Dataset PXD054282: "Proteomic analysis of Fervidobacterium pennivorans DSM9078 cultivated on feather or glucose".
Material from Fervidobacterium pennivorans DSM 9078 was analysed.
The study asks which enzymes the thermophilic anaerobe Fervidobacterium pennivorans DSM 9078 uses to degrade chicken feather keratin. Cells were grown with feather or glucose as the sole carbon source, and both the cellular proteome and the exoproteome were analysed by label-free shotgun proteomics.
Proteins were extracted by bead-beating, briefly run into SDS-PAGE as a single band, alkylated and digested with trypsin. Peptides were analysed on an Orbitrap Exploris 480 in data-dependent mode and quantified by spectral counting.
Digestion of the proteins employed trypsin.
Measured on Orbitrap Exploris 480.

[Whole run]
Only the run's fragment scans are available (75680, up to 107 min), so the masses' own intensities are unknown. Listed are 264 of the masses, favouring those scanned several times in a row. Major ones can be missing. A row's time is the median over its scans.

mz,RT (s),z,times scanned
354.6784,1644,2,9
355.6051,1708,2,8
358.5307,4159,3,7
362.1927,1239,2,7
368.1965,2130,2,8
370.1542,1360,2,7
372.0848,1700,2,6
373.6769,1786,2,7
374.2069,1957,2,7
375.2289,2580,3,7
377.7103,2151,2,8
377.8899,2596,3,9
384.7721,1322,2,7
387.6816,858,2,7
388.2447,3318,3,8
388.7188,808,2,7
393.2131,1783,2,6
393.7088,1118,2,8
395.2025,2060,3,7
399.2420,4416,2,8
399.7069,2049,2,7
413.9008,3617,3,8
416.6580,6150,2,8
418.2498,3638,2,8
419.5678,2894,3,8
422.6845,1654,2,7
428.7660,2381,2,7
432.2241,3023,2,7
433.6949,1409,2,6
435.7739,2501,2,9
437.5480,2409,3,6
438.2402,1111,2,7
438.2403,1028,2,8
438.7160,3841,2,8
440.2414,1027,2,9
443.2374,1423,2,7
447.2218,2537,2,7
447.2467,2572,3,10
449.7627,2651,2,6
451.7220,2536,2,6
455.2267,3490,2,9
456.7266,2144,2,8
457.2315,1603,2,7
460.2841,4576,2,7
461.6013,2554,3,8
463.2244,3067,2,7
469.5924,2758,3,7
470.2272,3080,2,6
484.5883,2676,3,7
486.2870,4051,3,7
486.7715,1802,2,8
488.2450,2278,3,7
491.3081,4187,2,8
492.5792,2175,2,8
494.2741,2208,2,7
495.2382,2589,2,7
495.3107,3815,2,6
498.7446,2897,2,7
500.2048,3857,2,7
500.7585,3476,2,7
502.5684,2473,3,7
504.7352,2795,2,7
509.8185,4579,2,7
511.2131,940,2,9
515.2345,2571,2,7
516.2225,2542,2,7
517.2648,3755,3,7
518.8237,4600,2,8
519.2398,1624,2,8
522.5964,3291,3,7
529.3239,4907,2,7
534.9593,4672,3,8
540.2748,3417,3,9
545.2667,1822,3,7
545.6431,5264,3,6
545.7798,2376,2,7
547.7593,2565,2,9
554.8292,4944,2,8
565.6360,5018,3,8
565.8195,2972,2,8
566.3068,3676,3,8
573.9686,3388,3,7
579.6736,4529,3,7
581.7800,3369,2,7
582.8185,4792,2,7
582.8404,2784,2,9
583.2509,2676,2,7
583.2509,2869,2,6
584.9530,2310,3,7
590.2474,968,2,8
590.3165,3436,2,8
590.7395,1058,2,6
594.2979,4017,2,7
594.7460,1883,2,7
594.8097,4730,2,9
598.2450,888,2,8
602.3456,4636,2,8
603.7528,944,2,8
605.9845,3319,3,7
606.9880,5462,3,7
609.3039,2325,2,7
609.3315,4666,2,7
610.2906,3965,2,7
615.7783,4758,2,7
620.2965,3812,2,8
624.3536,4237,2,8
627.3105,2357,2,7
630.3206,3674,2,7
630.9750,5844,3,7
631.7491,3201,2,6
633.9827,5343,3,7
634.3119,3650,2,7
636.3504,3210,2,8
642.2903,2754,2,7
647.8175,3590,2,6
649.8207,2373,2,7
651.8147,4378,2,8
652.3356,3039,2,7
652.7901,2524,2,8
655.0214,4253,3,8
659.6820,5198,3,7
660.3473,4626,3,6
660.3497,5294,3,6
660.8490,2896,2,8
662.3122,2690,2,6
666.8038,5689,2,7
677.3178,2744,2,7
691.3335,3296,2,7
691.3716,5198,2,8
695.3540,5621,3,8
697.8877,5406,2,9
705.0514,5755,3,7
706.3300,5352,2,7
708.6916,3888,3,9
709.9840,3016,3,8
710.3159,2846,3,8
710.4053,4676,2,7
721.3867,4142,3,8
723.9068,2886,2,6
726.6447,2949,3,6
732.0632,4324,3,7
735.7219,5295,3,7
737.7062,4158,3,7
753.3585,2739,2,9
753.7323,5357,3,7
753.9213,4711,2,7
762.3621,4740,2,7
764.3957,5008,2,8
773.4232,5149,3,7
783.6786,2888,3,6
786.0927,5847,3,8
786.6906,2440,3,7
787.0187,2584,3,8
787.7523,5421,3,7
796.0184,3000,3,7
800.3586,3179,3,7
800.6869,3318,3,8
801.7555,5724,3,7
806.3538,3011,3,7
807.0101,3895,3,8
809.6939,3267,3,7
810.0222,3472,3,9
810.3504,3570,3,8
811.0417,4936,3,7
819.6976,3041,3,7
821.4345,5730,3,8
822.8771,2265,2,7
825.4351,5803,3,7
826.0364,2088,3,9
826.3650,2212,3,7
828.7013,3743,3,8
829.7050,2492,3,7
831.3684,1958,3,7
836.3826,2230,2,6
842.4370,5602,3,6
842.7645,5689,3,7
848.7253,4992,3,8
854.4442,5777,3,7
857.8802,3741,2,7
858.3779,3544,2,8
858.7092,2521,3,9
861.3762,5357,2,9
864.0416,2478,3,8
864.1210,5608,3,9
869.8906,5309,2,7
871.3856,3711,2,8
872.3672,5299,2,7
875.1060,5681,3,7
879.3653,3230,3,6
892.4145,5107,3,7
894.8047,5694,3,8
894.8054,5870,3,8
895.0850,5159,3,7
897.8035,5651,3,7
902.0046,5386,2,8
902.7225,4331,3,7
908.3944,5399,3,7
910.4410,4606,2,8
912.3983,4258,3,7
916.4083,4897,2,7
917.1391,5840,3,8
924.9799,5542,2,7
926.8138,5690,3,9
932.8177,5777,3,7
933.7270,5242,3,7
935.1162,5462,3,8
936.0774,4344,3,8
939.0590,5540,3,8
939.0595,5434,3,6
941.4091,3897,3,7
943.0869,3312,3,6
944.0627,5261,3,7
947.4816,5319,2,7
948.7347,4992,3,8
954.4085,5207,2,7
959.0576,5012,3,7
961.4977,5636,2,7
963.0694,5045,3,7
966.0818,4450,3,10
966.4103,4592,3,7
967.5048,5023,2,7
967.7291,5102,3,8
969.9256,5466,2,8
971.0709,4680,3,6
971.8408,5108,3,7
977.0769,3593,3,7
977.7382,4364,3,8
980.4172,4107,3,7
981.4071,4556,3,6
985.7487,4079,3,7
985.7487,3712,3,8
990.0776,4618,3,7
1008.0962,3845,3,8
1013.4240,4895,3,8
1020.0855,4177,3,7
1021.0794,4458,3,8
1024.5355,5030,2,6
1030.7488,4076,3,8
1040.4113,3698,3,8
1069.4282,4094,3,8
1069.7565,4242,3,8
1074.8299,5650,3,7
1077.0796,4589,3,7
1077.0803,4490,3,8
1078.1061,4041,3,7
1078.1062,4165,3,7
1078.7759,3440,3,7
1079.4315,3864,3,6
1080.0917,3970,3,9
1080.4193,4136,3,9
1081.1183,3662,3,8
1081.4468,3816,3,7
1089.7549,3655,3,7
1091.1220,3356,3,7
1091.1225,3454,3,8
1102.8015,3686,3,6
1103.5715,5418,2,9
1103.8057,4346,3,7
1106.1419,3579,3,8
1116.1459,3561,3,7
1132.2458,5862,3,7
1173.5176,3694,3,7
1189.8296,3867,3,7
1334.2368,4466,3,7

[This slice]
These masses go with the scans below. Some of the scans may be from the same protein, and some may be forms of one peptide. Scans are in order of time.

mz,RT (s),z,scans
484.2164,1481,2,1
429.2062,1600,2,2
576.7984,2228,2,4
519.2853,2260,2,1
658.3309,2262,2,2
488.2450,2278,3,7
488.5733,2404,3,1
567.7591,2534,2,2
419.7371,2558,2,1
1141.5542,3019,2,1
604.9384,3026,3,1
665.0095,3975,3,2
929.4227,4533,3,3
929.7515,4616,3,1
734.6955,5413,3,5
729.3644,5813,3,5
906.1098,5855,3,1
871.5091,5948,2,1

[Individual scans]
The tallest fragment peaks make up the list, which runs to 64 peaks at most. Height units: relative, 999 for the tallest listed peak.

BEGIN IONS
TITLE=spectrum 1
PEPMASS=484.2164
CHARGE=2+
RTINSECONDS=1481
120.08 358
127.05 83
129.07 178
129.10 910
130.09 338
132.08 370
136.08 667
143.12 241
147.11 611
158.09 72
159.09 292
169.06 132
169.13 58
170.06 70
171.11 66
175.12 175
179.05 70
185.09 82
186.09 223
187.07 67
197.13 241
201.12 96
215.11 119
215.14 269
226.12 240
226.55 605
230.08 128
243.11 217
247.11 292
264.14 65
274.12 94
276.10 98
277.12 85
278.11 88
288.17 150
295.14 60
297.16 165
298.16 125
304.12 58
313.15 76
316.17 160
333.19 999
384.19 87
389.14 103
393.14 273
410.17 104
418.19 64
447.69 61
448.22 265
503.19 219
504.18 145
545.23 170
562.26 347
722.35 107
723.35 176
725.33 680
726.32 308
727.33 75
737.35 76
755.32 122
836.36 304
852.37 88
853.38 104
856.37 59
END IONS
Marked peaks: 147.11 [y1 +K] | 333.19 [y2 +W] | 448.22 [y3 +D] | 562.26 [y4 +N] | 725.33 [y5 +Y] | 853.38 [y6 +Q] | 243.11 [b3 +GGQ] | 129.10 [y1-H2O] | 130.09 [y1-NH3] | 316.17 [y2-NH3] | 545.23 [y4-NH3] | 836.36 [y6-NH3] | 418.19 [y6-H2O++] | 389.14 [b4-NH3] | 503.19 [b5-NH3] | 215.11 [a3] | 158.09 [int GQ-CO] | 186.09 [int GQ] | 230.08 [int ND] | 278.11 [int YN] | 393.14 [int YND] | 136.08 [immonium Y] | 159.09 [immonium W]
ID: GGQYNDWK
Confidence: 99%

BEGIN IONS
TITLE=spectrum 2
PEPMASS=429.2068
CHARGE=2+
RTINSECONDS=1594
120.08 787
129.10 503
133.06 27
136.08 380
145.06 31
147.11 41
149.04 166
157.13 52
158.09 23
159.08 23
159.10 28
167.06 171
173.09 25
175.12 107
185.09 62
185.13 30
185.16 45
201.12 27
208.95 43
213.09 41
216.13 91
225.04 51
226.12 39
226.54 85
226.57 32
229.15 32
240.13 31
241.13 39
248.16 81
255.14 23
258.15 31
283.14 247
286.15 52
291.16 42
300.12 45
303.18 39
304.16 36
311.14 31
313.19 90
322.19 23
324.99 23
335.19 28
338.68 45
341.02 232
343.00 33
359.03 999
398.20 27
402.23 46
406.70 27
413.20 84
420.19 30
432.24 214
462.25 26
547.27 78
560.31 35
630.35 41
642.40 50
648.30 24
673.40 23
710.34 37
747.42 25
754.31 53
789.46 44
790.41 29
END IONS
Marked peaks: 248.16 [y2 +KT] | 335.19 [y3 +S] | 432.24 [y4 +P] | 547.27 [y5 +D] | 710.34 [y6 +Y] | 311.14 [b2 +FY] | 283.14 [a2] | 300.12 [int DPS] | 313.19 [int PSK] | 120.08 [immonium F] | 136.08 [immonium Y]
ID: FYDPSKT
Confidence: 80%

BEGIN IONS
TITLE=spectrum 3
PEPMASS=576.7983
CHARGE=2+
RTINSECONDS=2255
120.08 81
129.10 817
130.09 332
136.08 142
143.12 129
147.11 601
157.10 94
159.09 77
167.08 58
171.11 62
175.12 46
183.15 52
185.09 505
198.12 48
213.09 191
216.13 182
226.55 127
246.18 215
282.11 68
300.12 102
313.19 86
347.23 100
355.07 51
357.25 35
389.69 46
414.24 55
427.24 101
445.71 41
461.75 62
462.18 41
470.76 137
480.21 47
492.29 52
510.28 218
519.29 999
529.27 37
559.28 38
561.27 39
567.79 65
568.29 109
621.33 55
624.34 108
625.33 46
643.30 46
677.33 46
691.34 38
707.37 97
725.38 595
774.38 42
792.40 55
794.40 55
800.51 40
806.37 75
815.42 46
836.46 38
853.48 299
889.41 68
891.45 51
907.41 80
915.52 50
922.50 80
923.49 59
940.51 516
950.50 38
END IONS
Marked peaks: 147.11 [y1 +K] | 246.18 [y2 +V] | 347.23 [y3 +T] | 624.34 [y5 +NY] | 725.38 [y6 +T] | 853.48 [y7 +K] | 427.24 [y7++] | 940.51 [y8 +S] | 470.76 [y8++] | 519.29 [y9++ +P] | 213.09 [b2 +DP] | 300.12 [b3 +S] | 643.30 [b6 +KTN] | 806.37 [b7 +Y] | 907.41 [b8 +T] | 129.10 [y1-H2O] | 130.09 [y1-NH3] | 707.37 [y6-H2O] | 836.46 [y7-NH3] | 922.50 [y8-H2O] | 923.49 [y8-NH3] | 461.75 [y8-H2O++] | 510.28 [y9-H2O++] | 282.11 [b3-H2O] | 889.41 [b8-H2O] | 185.09 [a2] | 567.79 [parent-H2O++] | 568.29 [parent-NH3++] | 198.12 [int SK-H2O] | 216.13 [int SK] | 313.19 [int PSK] | 480.21 [int TNYT] | 691.34 [int PSKTNY] | 136.08 [immonium Y]
ID: DPSKTNYTVK
Confidence: 99%

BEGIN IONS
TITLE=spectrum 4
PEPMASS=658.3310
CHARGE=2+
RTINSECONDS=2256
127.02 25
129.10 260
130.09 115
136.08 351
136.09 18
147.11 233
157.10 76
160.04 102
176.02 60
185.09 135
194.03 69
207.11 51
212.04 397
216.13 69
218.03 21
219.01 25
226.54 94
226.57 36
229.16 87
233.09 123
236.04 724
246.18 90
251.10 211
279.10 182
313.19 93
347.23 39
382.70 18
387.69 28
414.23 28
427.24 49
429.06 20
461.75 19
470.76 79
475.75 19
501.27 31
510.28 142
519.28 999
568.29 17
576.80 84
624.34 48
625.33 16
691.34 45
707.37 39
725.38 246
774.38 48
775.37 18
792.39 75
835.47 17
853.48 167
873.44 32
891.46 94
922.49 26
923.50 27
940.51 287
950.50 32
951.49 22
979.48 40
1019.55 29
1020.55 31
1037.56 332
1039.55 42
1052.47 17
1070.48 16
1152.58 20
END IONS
Compared with scan 3, this peptide measures about 163.07 Da heavier. Shared peaks include that scan's y3, y5, y6, y7, y7++, y8, y8++ and y9++. Shifted by that mass: scan 3's b8 to 1070.48 (b9 here).
Marked peaks: 147.11 [y1 +K] | 246.18 [y2 +V] | 347.23 [y3 +T] | 624.34 [y5 +NY] | 725.38 [y6 +T] | 853.48 [y7 +K] | 427.24 [y7++] | 940.51 [y8 +S] | 470.76 [y8++] | 1037.56 [y9 +P] | 519.28 [y9++] | 1152.58 [y10 +D] | 576.80 [y10++] | 279.10 [b2 +YD] | 1070.48 [b9] | 129.10 [y1-H2O] | 130.09 [y1-NH3] | 229.16 [y2-NH3] | 707.37 [y6-H2O] | 835.47 [y7-H2O] | 922.49 [y8-H2O] | 461.75 [y8-H2O++] | 1019.55 [y9-H2O] | 510.28 [y9-H2O++] | 568.29 [y10-NH3++] | 1052.47 [b9-H2O] | 251.10 [a2] | 157.10 [int PS-CO] | 185.09 [int PS] | 216.13 [int SK] | 313.19 [int PSK] | 414.23 [int PSKT] | 691.34 [int PSKTNY] | 136.08 [immonium Y] | 923.50 [y8-H2O M+1] | 1020.55 [y9-H2O M+1]
ID: YDPSKTNYTVK
Confidence: 99%

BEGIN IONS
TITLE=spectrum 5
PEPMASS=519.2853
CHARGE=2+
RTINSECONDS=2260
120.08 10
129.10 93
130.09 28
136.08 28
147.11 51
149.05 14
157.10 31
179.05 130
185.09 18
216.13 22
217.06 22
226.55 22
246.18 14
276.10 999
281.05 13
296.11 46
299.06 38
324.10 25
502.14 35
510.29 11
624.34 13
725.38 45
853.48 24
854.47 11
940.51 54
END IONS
Compared with scan 3, the neutral mass is about 115.03 Da lighter. The peaks in common include that scan's y1, y2, y5, y6, y7 and y8. Shifted by that mass: that scan's b3 to 185.09 (b2 here).
Marked peaks: 147.11 [y1 +K] | 246.18 [y2 +V] | 510.29 [y4 +YT] | 624.34 [y5 +N] | 725.38 [y6 +T] | 853.48 [y7 +K] | 940.51 [y8 +S] | 185.09 [b2 +PS] | 129.10 [y1-H2O] | 130.09 [y1-NH3] | 157.10 [a2] | 136.08 [immonium Y]
ID: PSKTNYTVK
Confidence: 99%

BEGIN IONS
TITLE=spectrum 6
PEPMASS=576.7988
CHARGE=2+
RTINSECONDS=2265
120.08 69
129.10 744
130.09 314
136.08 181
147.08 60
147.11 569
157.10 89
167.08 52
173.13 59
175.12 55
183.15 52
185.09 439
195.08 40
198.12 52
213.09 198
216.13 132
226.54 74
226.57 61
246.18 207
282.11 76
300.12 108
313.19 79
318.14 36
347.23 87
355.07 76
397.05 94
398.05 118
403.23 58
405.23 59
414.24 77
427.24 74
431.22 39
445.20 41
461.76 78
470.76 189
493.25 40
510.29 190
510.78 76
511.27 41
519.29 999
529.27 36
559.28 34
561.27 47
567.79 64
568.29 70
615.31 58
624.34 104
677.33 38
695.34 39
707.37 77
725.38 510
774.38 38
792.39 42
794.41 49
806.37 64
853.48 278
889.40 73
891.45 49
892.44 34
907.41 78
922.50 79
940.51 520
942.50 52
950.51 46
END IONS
Same precursor as scan 3 and at about the same time. Recurring here: that scan's y3, y5, y6, y7, y7++, y8, y8++ and y9++.
Marked peaks: 147.11 [y1 +K] | 246.18 [y2 +V] | 347.23 [y3 +T] | 624.34 [y5 +NY] | 725.38 [y6 +T] | 853.48 [y7 +K] | 427.24 [y7++] | 940.51 [y8 +S] | 470.76 [y8++] | 519.29 [y9++ +P] | 213.09 [b2 +DP] | 300.12 [b3 +S] | 529.27 [b5 +KT] | 806.37 [b7 +NY] | 907.41 [b8 +T] | 129.10 [y1-H2O] | 130.09 [y1-NH3] | 707.37 [y6-H2O] | 922.50 [y8-H2O] | 461.76 [y8-H2O++] | 195.08 [b2-H2O] | 282.11 [b3-H2O] | 889.40 [b8-H2O] | 445.20 [b8-H2O++] | 185.09 [a2] | 567.79 [parent-H2O++] | 568.29 [parent-NH3++] | 198.12 [int SK-H2O] | 216.13 [int SK] | 313.19 [int PSK] | 414.24 [int PSKT] | 136.08 [immonium Y]
ID: DPSKTNYTVK
Confidence: 99%

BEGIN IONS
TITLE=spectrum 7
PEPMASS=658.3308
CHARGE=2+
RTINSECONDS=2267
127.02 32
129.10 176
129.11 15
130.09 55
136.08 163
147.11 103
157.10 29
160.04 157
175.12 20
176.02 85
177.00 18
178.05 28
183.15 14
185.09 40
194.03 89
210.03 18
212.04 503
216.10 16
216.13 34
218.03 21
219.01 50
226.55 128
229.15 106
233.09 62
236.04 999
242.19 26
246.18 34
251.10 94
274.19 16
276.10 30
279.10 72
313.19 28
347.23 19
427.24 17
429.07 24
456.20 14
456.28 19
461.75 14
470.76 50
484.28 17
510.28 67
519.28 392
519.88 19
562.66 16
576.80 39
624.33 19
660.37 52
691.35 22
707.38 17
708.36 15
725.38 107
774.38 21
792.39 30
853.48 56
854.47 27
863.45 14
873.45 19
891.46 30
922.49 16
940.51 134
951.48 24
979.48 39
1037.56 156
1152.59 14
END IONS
The same precursor as scan 4 and at about the same time. Recurring here: scan 4's y7, y7++, y8, y8++, y9, y9++, y10 and y10++.
Marked peaks: 147.11 [y1 +K] | 246.18 [y2 +V] | 347.23 [y3 +T] | 624.33 [y5 +NY] | 725.38 [y6 +T] | 853.48 [y7 +K] | 427.24 [y7++] | 940.51 [y8 +S] | 470.76 [y8++] | 1037.56 [y9 +P] | 519.28 [y9++] | 1152.59 [y10 +D] | 576.80 [y10++] | 279.10 [b2 +YD] | 129.10 [y1-H2O] | 130.09 [y1-NH3] | 229.15 [y2-NH3] | 707.38 [y6-H2O] | 708.36 [y6-NH3] | 922.49 [y8-H2O] | 461.75 [y8-H2O++] | 510.28 [y9-H2O++] | 251.10 [a2] | 313.19 [int PSK] | 136.08 [immonium Y]
ID: YDPSKTNYTVK
Confidence: 99%

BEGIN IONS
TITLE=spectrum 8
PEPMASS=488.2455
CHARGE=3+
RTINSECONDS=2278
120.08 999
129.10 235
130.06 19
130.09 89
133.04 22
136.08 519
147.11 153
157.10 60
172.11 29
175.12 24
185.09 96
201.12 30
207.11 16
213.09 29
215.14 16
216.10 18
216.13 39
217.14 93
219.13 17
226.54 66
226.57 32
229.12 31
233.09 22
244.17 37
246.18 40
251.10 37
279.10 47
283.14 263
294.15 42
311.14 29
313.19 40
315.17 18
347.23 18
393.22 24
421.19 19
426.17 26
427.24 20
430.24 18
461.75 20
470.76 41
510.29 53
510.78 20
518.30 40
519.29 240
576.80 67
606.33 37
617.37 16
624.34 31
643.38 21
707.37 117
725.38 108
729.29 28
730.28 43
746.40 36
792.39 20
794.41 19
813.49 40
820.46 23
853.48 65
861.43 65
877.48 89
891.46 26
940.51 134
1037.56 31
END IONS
Relative to scan 4, this peptide measures about 147.07 Da heavier. Shared peaks include that scan's y6, y7, y7++, y8, y8++, y9, y9++ and y10++. Shifted by that mass: scan 4's b2 to 426.17 (b3 here).
Marked peaks: 147.11 [y1 +K] | 246.18 [y2 +V] | 347.23 [y3 +T] | 510.29 [y4 +Y] | 624.34 [y5 +N] | 725.38 [y6 +T] | 853.48 [y7 +K] | 427.24 [y7++] | 940.51 [y8 +S] | 470.76 [y8++] | 1037.56 [y9 +P] | 519.29 [y9++] | 576.80 [y10++ +D] | 311.14 [b2 +FY] | 426.17 [b3 +D] | 129.10 [y1-H2O] | 130.09 [y1-NH3] | 606.33 [y5-H2O] | 707.37 [y6-H2O] | 461.75 [y8-H2O++] | 510.78 [y9-NH3++] | 283.14 [a2] | 157.10 [int PS-CO] | 185.09 [int PS] | 201.12 [int TV] | 213.09 [int DP] | 216.10 [int TN] | 216.13 [int SK] | 251.10 [int YD-CO] | 279.10 [int YD] | 313.19 [int PSK] | 120.08 [immonium F] | 136.08 [immonium Y]
ID: FYDPSKTNYTVK
Confidence: 99%

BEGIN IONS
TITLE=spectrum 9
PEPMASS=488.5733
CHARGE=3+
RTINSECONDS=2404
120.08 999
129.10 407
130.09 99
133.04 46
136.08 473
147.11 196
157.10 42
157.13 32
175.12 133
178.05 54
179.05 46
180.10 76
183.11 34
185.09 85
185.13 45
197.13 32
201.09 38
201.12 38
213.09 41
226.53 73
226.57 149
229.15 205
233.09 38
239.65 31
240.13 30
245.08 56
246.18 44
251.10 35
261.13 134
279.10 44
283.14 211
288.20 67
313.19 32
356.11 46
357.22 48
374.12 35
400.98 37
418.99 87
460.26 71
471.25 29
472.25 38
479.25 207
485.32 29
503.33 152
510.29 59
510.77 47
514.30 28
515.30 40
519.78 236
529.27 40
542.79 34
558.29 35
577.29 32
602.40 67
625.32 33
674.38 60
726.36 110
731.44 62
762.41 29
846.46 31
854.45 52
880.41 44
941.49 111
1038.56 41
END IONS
Relative to scan 8, this peptide measures about 0.98 Da heavier. Recurring here: that scan's y1, y2 and y4. Moved by the same mass, divided by the ion's charge: scan 8's y5 to 625.32, y6 to 726.36, y7 to 854.45, y8 to 941.49, y8++ to 471.25.
Marked peaks: 147.11 [y1 +K] | 246.18 [y2 +V] | 510.29 [y4 +YT] | 625.32 [y5 +N[Deamidated]] | 726.36 [y6 +T] | 854.45 [y7 +K] | 941.49 [y8 +S] | 471.25 [y8++] | 519.78 [y9++ +P] | 577.29 [y10++ +D] | 129.10 [y1-H2O] | 130.09 [y1-NH3] | 229.15 [y2-NH3] | 510.77 [y9-H2O++] | 283.14 [a2] | 157.10 [int PS-CO] | 183.11 [int TV-H2O] | 185.09 [int PS] | 201.12 [int TV] | 213.09 [int DP] | 251.10 [int YD-CO] | 279.10 [int YD] | 313.19 [int PSK] | 120.08 [immonium F] | 136.08 [immonium Y]
ID: FYDPSKTN[Deamidated]YTVK
Confidence: 99%

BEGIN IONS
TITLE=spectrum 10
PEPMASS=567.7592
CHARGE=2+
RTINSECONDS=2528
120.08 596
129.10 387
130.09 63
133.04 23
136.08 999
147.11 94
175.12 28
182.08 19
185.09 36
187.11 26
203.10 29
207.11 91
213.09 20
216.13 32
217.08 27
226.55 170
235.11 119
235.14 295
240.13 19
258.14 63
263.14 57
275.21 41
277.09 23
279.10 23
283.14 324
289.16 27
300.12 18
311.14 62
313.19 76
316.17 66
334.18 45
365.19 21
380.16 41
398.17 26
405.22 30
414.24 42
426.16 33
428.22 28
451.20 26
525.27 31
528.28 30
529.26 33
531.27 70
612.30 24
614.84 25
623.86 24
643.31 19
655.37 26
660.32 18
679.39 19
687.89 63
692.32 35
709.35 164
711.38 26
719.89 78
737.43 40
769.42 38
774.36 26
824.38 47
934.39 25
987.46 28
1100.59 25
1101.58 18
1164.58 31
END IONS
Against scan 8, this peptide measures about 328.21 Da lighter. The peaks in common include scan 8's b2 and b3. Moved by the same mass, divided by the ion's charge: scan 8's y4 to 182.08 (y1 here), y7 to 525.27 (y4 here), y7++ to 263.14 (y4++ here), y8 to 612.30 (y5 here), y9 to 709.35 (y6 here).
Marked peaks: 182.08 [y1 +Y] | 525.27 [y4 +KTN] | 263.14 [y4++] | 612.30 [y5 +S] | 709.35 [y6 +P] | 824.38 [y7 +D] | 311.14 [b2 +FY] | 426.16 [b3 +D] | 279.10 [y2-NH3] | 692.32 [y6-NH3] | 283.14 [a2] | 398.17 [a3] | 185.09 [int PS] | 213.09 [int DP] | 216.13 [int SK] | 300.12 [int DPS] | 313.19 [int PSK] | 428.22 [int DPSK] | 528.28 [int PSKTN] | 120.08 [immonium F] | 136.08 [immonium Y]
ID: FYDPSKTNY
Confidence: 70%

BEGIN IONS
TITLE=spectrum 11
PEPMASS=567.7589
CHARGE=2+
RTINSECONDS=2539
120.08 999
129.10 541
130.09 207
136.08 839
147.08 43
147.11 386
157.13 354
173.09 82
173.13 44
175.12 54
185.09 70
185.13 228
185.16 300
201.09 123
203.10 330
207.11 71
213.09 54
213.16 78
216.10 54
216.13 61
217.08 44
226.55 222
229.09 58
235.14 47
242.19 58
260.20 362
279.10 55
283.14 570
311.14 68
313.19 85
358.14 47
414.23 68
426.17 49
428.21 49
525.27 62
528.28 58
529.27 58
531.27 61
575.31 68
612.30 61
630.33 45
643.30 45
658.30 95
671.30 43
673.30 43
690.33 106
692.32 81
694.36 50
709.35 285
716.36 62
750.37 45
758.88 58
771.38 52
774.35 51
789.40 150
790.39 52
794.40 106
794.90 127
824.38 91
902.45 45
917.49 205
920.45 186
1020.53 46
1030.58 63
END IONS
Relative to scan 8, this peptide measures about 328.21 Da lighter. Shared peaks include scan 8's b2 and b3. Moved by the same mass: scan 8's y7 to 525.27 (y4 here), y8 to 612.30 (y5 here), y9 to 709.35 (y6 here).
Marked peaks: 525.27 [y4] | 612.30 [y5 +S] | 709.35 [y6 +P] | 824.38 [y7 +D] | 311.14 [b2 +FY] | 426.17 [b3 +D] | 279.10 [y2-NH3] | 692.32 [y6-NH3] | 283.14 [a2] | 313.19 [int PSK] | 414.23 [int PSKT] | 428.21 [int DPSK] | 528.28 [int PSKTN] | 120.08 [immonium F] | 136.08 [immonium Y]
ID: FYDPSKTNY
Confidence: 65%

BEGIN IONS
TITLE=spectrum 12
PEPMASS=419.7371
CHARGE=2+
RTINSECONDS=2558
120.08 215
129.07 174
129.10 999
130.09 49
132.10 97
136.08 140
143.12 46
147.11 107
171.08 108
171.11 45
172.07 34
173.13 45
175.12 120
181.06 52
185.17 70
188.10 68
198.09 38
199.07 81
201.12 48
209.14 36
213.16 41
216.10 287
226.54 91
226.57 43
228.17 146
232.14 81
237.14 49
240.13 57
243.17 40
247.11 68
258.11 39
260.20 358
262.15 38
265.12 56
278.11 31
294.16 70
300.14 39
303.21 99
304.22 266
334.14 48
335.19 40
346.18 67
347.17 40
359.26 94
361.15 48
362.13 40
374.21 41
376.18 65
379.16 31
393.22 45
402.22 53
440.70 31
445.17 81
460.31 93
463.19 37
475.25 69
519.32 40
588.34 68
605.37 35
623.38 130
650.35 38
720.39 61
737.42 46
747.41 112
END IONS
Marked peaks: 132.10 [y1 +L] | 260.20 [y2 +K] | 359.26 [y3 +V] | 460.31 [y4 +T] | 623.38 [y5 +Y] | 737.42 [y6 +N] | 216.10 [b2 +TN] | 379.16 [b3 +Y] | 243.17 [y2-NH3] | 720.39 [y6-NH3] | 198.09 [b2-H2O] | 199.07 [b2-NH3] | 361.15 [b3-H2O] | 362.13 [b3-NH3] | 463.19 [b4-NH3] | 188.10 [a2] | 136.08 [immonium Y]
ID: TNYTVKL
Confidence: 99%

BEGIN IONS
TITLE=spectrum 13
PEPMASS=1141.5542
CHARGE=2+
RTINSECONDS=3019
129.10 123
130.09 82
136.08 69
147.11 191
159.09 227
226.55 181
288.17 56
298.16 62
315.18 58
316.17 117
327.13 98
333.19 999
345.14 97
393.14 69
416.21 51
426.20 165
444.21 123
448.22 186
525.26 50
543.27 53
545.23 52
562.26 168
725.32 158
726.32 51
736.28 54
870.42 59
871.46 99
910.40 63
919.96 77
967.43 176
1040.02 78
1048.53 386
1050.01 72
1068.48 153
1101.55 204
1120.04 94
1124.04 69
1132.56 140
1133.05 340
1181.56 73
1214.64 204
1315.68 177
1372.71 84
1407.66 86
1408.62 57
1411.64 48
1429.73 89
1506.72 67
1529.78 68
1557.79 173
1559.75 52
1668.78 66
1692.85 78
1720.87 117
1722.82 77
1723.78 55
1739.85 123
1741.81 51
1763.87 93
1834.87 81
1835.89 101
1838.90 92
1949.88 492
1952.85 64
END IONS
Against scan 1, this peptide measures about 1314.68 Da heavier. The peaks in common include that scan's y1, y2, y3, y4 and y5. Moved by the same mass: scan 1's b3 to 1557.79 (b16 here).
Marked peaks: 147.11 [y1 +K] | 333.19 [y2 +W] | 448.22 [y3 +D] | 562.26 [y4 +N] | 725.32 [y5 +Y] | 910.40 [y7 +GQ] | 967.43 [y8 +G] | 1068.48 [y9 +T] | 1181.56 [y10 +L] | 1411.64 [y12 +TE] | 1668.78 [y14 +TR] | 1739.85 [y15 +A] | 870.42 [y15++] | 1838.90 [y16 +V] | 919.96 [y16++] | 1048.53 [y19++ +GTV] | 345.14 [b4] | 444.21 [b5 +V] | 871.46 [b9] | 1101.55 [b11 +TE] | 1214.64 [b12 +L] | 1315.68 [b13 +T] | 1372.71 [b14 +G] | 1429.73 [b15 +G] | 1557.79 [b16 +Q] | 1720.87 [b17 +Y] | 1834.87 [b18 +N] | 129.10 [y1-H2O] | 130.09 [y1-NH3] | 315.18 [y2-H2O] | 316.17 [y2-NH3] | 545.23 [y4-NH3] | 1722.82 [y15-NH3] | 1040.02 [y19-NH3++] | 327.13 [b4-H2O] | 426.20 [b5-H2O] | 525.26 [b6-H2O] | 1692.85 [a17] | 1132.56 [parent-H2O++] | 1133.05 [parent-NH3++] | 393.14 [int YND] | 136.08 [immonium Y] | 159.09 [immonium W]
ID: ADGTVVATRTELTGGQYNDWK
Confidence: 99%

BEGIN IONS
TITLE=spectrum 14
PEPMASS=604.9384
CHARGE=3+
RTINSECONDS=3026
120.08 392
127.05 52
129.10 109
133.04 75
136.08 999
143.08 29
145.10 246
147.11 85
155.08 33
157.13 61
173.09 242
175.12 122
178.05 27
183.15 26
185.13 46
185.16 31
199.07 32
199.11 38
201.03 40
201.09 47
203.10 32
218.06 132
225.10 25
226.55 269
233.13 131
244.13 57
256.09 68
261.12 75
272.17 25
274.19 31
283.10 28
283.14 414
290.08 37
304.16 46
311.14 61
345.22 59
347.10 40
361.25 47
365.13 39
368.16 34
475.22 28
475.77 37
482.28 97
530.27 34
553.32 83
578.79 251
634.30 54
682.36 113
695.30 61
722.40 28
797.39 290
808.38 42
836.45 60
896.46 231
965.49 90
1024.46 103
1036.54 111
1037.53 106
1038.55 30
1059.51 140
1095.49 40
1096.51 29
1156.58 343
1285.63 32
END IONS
Marked peaks: 175.12 [y1 +R] | 274.19 [y2 +V] | 345.22 [y3 +A] | 482.28 [y4 +H] | 553.32 [y5 +A] | 682.36 [y6 +E] | 797.39 [y7 +D] | 896.46 [y8 +V] | 1059.51 [y9 +Y] | 530.27 [y9++] | 1156.58 [y10 +P] | 578.79 [y10++] | 1285.63 [y11 +E] | 311.14 [b2 +YF] | 368.16 [b3 +G] | 233.13 [y4-NH3++] | 634.30 [y11-H2O++] | 283.14 [a2] | 173.09 [int EA-CO] | 201.09 [int EA] | 218.06 [int GC[Carbamidomethyl]] | 261.12 [int PY] | 290.08 [int C[Carbamidomethyl]E] | 347.10 [int GC[Carbamidomethyl]E] | 365.13 [int FGC[Carbamidomethyl]] | 120.08 [immonium F] | 133.04 [immonium C(cam)] | 136.08 [immonium Y]
ID: YFGC[Carbamidomethyl]EPYVDEAHAVR
Confidence: 99%

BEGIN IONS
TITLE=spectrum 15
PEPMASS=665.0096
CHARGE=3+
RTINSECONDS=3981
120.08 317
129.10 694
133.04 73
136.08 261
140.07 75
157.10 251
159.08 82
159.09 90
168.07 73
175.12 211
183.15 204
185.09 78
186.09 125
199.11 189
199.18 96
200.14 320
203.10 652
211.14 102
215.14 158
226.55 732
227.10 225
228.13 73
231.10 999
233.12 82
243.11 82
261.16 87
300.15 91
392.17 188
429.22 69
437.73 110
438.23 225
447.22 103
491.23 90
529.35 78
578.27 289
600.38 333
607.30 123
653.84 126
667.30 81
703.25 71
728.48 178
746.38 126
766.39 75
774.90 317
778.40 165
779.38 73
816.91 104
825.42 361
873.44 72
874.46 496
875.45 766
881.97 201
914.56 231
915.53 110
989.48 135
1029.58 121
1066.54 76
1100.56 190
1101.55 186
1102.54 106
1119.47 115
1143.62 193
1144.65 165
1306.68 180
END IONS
Marked peaks: 175.12 [y1 +R] | 529.35 [y4 +QLL] | 600.38 [y5 +A] | 728.48 [y6 +K] | 914.56 [y7 +W] | 1029.58 [y8 +D] | 1143.62 [y9 +N] | 1306.68 [y10 +Y] | 653.84 [y10++] | 746.38 [y12++ +GQ] | 774.90 [y13++ +G] | 825.42 [y14++ +T] | 881.97 [y15++ +L] | 231.10 [b2 +TE] | 766.39 [y13-NH3++] | 816.91 [y14-NH3++] | 873.44 [y15-NH3++] | 203.10 [a2] | 243.11 [int GGQ] | 136.08 [immonium Y] | 159.09 [immonium W]
ID: TELTGGQYNDWKAQLLR
Confidence: 99%

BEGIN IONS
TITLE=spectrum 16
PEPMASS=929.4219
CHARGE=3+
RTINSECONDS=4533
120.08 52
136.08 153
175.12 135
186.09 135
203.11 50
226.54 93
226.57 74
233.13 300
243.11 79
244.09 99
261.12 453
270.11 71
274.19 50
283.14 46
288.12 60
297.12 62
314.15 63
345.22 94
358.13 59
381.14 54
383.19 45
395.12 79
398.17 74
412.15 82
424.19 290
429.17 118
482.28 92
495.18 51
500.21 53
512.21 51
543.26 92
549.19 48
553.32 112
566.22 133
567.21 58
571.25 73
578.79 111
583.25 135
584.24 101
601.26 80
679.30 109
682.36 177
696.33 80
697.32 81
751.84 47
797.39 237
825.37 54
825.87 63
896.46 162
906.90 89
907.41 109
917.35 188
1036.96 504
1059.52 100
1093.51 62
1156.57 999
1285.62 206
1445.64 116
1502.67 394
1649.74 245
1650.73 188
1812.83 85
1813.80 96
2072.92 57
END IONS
Against scan 14, this peptide measures about 973.45 Da heavier. Shared peaks include that scan's y5, y6, y7, y8, y9, y10, y10++ and y11.
Marked peaks: 175.12 [y1 +R] | 274.19 [y2 +V] | 345.22 [y3 +A] | 482.28 [y4 +H] | 553.32 [y5 +A] | 682.36 [y6 +E] | 797.39 [y7 +D] | 896.46 [y8 +V] | 1059.52 [y9 +Y] | 1156.57 [y10 +P] | 578.79 [y10++] | 1285.62 [y11 +E] | 1445.64 [y12 +C[Carbamidomethyl]] | 1502.67 [y13 +G] | 751.84 [y13++] | 1649.74 [y14 +F] | 825.37 [y14++] | 906.90 [y15++ +Y] | 2072.92 [y17 +PY] | 1036.96 [y17++] | 1093.51 [y18++ +I] | 186.09 [b2 +AN] | 314.15 [b3 +Q] | 429.17 [b4 +D] | 500.21 [b5 +A] | 601.26 [b6 +T] | 233.13 [y4-NH3++] | 297.12 [b3-NH3] | 412.15 [b4-NH3] | 583.25 [b6-H2O] | 584.24 [b6-NH3] | 696.33 [b7-H2O] | 243.11 [int NQ] | 244.09 [int QD] | 261.12 [int PY] | 270.11 [int DAT-H2O] | 288.12 [int DAT] | 358.13 [int NQD] | 424.19 [int PYY] | 571.25 [int PYYF] | 120.08 [immonium F] | 136.08 [immonium Y] | 907.41 [y15++ M+1]
ID: ANQDATIPYYFGC[Carbamidomethyl]EPYVDEAHAVR
Confidence: 99%

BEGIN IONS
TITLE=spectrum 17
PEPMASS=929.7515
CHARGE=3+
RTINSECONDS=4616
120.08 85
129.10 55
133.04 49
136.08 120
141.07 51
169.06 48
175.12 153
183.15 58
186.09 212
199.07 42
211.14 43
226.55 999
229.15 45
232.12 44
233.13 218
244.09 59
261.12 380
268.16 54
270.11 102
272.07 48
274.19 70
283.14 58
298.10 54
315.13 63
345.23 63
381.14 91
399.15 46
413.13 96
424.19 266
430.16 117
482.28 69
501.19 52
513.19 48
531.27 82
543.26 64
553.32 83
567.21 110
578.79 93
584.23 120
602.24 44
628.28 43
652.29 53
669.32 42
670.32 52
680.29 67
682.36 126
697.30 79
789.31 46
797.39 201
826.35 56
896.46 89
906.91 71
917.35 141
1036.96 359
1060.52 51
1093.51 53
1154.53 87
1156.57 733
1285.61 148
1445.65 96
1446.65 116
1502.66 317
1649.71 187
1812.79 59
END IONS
Relative to scan 16, the neutral mass is about 0.99 Da heavier. Recurring here: scan 16's y10, y10++, y11, y12, y13, y15++, y17++ and y18++. Shifted by that mass: scan 16's b3 to 315.13, b4 to 430.16, b5 to 501.19, b6 to 602.24.
Marked peaks: 175.12 [y1 +R] | 274.19 [y2 +V] | 345.23 [y3 +A] | 482.28 [y4 +H] | 553.32 [y5 +A] | 682.36 [y6 +E] | 797.39 [y7 +D] | 896.46 [y8 +V] | 1156.57 [y10 +PY] | 578.79 [y10++] | 1285.61 [y11 +E] | 1445.65 [y12 +C[Carbamidomethyl]] | 1502.66 [y13 +G] | 1812.79 [y15 +YF] | 906.91 [y15++] | 1036.96 [y17++ +PY] | 1093.51 [y18++ +I] | 186.09 [b2 +AN] | 315.13 [b3 +Q[Deamidated]] | 430.16 [b4 +D] | 501.19 [b5 +A] | 602.24 [b6 +T] | 233.13 [y4-NH3++] | 169.06 [b2-NH3] | 298.10 [b3-NH3] | 413.13 [b4-NH3] | 584.23 [b6-H2O] | 697.30 [b7-H2O] | 183.15 [int IP-CO] | 211.14 [int IP] | 244.09 [int NQ[Deamidated]] | 261.12 [int PY] | 424.19 [int PYY] | 628.28 [int PYYFG] | 120.08 [immonium F] | 133.04 [immonium C(cam)] | 136.08 [immonium Y] | 1446.65 [y12 M+1]
ID: ANQ[Deamidated]DATIPYYFGC[Carbamidomethyl]EPYVDEAHAVR
Confidence: 98%

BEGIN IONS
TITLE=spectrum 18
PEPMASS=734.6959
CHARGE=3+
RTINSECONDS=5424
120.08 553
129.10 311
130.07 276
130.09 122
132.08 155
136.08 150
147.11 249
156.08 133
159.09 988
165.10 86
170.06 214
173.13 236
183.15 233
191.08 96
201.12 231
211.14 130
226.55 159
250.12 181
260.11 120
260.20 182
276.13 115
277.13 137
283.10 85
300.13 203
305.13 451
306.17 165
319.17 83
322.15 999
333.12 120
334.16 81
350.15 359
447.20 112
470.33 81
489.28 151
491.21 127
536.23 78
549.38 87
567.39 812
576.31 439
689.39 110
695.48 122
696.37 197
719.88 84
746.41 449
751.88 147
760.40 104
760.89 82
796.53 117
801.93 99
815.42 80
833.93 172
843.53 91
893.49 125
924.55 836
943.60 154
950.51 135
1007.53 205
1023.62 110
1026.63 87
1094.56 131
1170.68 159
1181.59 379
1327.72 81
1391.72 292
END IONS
Marked peaks: 147.11 [y1 +K] | 260.20 [y2 +L] | 470.33 [y4 +PI] | 567.39 [y5 +P] | 695.48 [y6 +K] | 796.53 [y7 +T] | 943.60 [y8 +F] | 1391.72 [y12] | 696.37 [y12++] | 760.40 [y13++ +Q] | 833.93 [y14++ +F] | 350.15 [b2 +WY] | 536.23 [b3 +W] | 129.10 [y1-H2O] | 130.09 [y1-NH3] | 1026.63 [y9-CH4SO] | 1327.72 [y12-CH4SO] | 751.88 [y13-NH3++] | 801.93 [y14-CH4SO++] | 322.15 [a2] | 183.15 [int PI-CO] | 211.14 [int PI] | 276.13 [int FQ] | 120.08 [immonium F] | 136.08 [immonium Y] | 159.09 [immonium W]
ID: WYWFQDGEM[Oxidation]FTKPPILK
Confidence: 99%

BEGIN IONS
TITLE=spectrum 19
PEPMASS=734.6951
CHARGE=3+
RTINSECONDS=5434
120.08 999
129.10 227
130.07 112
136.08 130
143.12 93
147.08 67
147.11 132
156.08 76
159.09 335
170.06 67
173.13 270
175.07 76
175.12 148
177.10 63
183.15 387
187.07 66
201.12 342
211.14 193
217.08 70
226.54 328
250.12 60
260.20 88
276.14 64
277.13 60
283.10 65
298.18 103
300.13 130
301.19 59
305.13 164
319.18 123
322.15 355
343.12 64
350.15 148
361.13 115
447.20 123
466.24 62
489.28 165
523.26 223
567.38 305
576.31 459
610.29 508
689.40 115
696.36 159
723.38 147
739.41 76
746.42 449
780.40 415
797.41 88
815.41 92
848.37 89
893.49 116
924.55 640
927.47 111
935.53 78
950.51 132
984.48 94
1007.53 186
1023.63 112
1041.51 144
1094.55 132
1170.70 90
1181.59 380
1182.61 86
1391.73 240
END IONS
Same precursor as scan 18 and at about the same time. Recurring here: scan 18's b2, y1, y2, y5, y12 and y12++.
Marked peaks: 147.11 [y1 +K] | 260.20 [y2 +L] | 567.38 [y5 +PPI] | 1391.73 [y12] | 696.36 [y12++] | 350.15 [b2 +WY] | 129.10 [y1-H2O] | 322.15 [a2] | 120.08 [immonium F] | 136.08 [immonium Y] | 159.09 [immonium W]
ID: WYWFQDGEM[Oxidation]FTKPPILK
Confidence: 90%

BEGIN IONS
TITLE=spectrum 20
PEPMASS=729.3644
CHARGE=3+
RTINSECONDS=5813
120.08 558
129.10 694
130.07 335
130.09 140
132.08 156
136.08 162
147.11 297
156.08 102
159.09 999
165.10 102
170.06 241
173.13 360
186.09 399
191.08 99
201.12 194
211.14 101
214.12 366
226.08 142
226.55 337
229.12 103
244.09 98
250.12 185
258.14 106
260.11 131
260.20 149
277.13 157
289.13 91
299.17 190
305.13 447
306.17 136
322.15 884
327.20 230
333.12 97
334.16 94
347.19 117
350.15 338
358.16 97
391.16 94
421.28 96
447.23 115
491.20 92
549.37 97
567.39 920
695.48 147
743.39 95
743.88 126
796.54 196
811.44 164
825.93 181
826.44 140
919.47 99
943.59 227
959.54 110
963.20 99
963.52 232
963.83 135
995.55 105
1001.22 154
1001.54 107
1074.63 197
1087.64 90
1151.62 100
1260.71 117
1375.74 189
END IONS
Against scan 19, the neutral mass is about 15.99 Da lighter. Recurring here: scan 19's b2, y1, y2 and y5. Shifted by that mass: scan 19's y12 to 1375.74.
Marked peaks: 147.11 [y1 +K] | 260.20 [y2 +L] | 567.39 [y5 +PPI] | 695.48 [y6 +K] | 796.54 [y7 +T] | 943.59 [y8 +F] | 1074.63 [y9 +M] | 1260.71 [y11 +GE] | 1375.74 [y12 +D] | 825.93 [y14++ +FQ] | 350.15 [b2 +WY] | 129.10 [y1-H2O] | 130.09 [y1-NH3] | 743.39 [y13-H2O++] | 743.88 [y13-NH3++] | 322.15 [a2] | 211.14 [int PI] | 244.09 [int QD] | 327.20 [int TKP] | 391.16 [int FQD] | 421.28 [int PPIL] | 120.08 [immonium F] | 136.08 [immonium Y] | 159.09 [immonium W]
ID: WYWFQDGEMFTKPPILK
Confidence: 99%

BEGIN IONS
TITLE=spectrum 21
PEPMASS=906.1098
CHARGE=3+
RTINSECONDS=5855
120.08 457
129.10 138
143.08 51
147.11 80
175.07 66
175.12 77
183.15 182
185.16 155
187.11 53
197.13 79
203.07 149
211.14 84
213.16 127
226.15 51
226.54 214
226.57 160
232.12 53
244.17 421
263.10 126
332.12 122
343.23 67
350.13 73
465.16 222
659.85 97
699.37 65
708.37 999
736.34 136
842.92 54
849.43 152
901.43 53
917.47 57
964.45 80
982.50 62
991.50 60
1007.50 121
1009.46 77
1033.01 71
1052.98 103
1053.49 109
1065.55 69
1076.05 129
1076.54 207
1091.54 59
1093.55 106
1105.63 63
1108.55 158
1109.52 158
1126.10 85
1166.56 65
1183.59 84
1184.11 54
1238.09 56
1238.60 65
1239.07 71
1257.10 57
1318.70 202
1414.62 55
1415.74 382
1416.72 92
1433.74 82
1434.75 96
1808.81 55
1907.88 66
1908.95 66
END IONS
Marked peaks: 147.11 [y1 +K] | 244.17 [y2 +P] | 343.23 [y3 +V] | 1433.74 [y12] | 917.47 [y16++] | 1076.05 [y19++ +STE] | 203.07 [b2 +DS] | 350.13 [b3 +F] | 465.16 [b4 +D] | 129.10 [y1-H2O] | 226.15 [y2-H2O] | 1415.74 [y12-H2O] | 1416.72 [y12-NH3] | 708.37 [y12-H2O++] | 332.12 [b3-H2O] | 175.07 [a2] | 187.11 [int VS] | 197.13 [int VP] | 263.10 [int FD] | 120.08 [immonium F] | 1434.75 [y12 M+1]
ID: DSFDVSTEATEVTLELTRDFDVPK at M+2
Confidence: 90%

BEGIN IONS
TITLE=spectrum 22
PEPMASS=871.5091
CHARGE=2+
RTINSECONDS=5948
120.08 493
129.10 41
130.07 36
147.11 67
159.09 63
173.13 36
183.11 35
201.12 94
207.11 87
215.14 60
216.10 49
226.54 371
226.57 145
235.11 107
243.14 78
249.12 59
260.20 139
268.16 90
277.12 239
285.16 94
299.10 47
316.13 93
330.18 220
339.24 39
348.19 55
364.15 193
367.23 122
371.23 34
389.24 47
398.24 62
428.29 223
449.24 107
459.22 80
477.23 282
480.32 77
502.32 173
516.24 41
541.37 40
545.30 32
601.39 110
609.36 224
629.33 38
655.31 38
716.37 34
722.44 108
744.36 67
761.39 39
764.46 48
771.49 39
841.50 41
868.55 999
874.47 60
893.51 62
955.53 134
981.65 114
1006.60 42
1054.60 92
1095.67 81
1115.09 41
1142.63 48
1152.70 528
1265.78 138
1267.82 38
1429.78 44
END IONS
Marked peaks: 147.11 [y1 +K] | 260.20 [y2 +I] | 389.24 [y3 +E] | 502.32 [y4 +L] | 601.39 [y5 +V] | 771.49 [y7 +GI] | 868.55 [y8 +P] | 1095.67 [y10 +NI] | 1152.70 [y11 +G] | 1265.78 [y12 +I] | 201.12 [b2 +LS] | 348.19 [b3 +F] | 477.23 [b4 +E] | 761.39 [b7 +IGN] | 874.47 [b8 +I] | 129.10 [y1-H2O] | 371.23 [y3-H2O] | 183.11 [b2-H2O] | 330.18 [b3-H2O] | 459.22 [b4-H2O] | 629.33 [b6-H2O] | 744.36 [b7-NH3] | 173.13 [a2] | 449.24 [a4] | 207.11 [int SF-CO] | 215.14 [int EI-CO] | 235.11 [int SF] | 243.14 [int EI] | 249.12 [int FE-CO] | 268.16 [int IPG] | 277.12 [int FE] | 285.16 [int IGN] | 364.15 [int SFE] | 367.23 [int PGIV] | 398.24 [int IGNI] | 480.32 [int PGIVL] | 609.36 [int PGIVLE] | 120.08 [immonium F]
ID: LSFEIGNIPGIVLEIK
Confidence: 99%

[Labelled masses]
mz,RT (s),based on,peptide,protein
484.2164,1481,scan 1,GGQYNDWK,Lipoprotein (H9UAP8)
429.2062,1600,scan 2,FYDPSKT (uncertain),"Lipoprotein (H9UAP8), if the peptide is right"
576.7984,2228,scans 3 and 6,DPSKTNYTVK,Lipoprotein (H9UAP8)
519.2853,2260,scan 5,PSKTNYTVK,Lipoprotein (H9UAP8)
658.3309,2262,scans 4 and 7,YDPSKTNYTVK,Lipoprotein (H9UAP8)
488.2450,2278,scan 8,FYDPSKTNYTVK,Lipoprotein (H9UAP8)
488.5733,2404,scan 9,FYDPSKTN[Deamidated]YTVK,Lipoprotein (H9UAP8)
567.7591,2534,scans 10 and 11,FYDPSKTNY (uncertain),"Lipoprotein (H9UAP8), if the peptide is right"
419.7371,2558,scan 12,TNYTVKL,Lipoprotein (H9UAP8)
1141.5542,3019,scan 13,ADGTVVATRTELTGGQYNDWK,Lipoprotein (H9UAP8)
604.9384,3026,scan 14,YFGC[Carbamidomethyl]EPYVDEAHAVR,Lipoprotein (H9UAP8)
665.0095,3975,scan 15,TELTGGQYNDWKAQLLR,Lipoprotein (H9UAP8)
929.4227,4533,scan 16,ANQDATIPYYFGC[Carbamidomethyl]EPYVDEAHAVR,Lipoprotein (H9UAP8)
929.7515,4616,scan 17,ANQ[Deamidated]DATIPYYFGC[Carbamidomethyl]EPYVDEAHAVR,Lipoprotein (H9UAP8)
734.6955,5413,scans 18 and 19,WYWFQDGEM[Oxidation]FTKPPILK,Lipoprotein (H9UAP8)
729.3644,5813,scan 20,WYWFQDGEMFTKPPILK,Lipoprotein (H9UAP8)
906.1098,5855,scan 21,DSFDVSTEATEVTLELTRDFDVPK at M+2,Lipoprotein (H9UAP8)
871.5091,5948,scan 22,LSFEIGNIPGIVLEIK,Lipoprotein (H9UAP8)

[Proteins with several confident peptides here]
- Scans 1, 3, 4, 5, 6, 7, 8, 9, 12, 13, 14, 15, 16, 17, 18, 19, 20, 21 and 22: 13 peptides of Lipoprotein (Ferpe_0451, H9UAP8). These scans cover residues 59-114, 118-165 and 169-184 of its 191 residues. Scans 2, 10 and 11 may belong here too.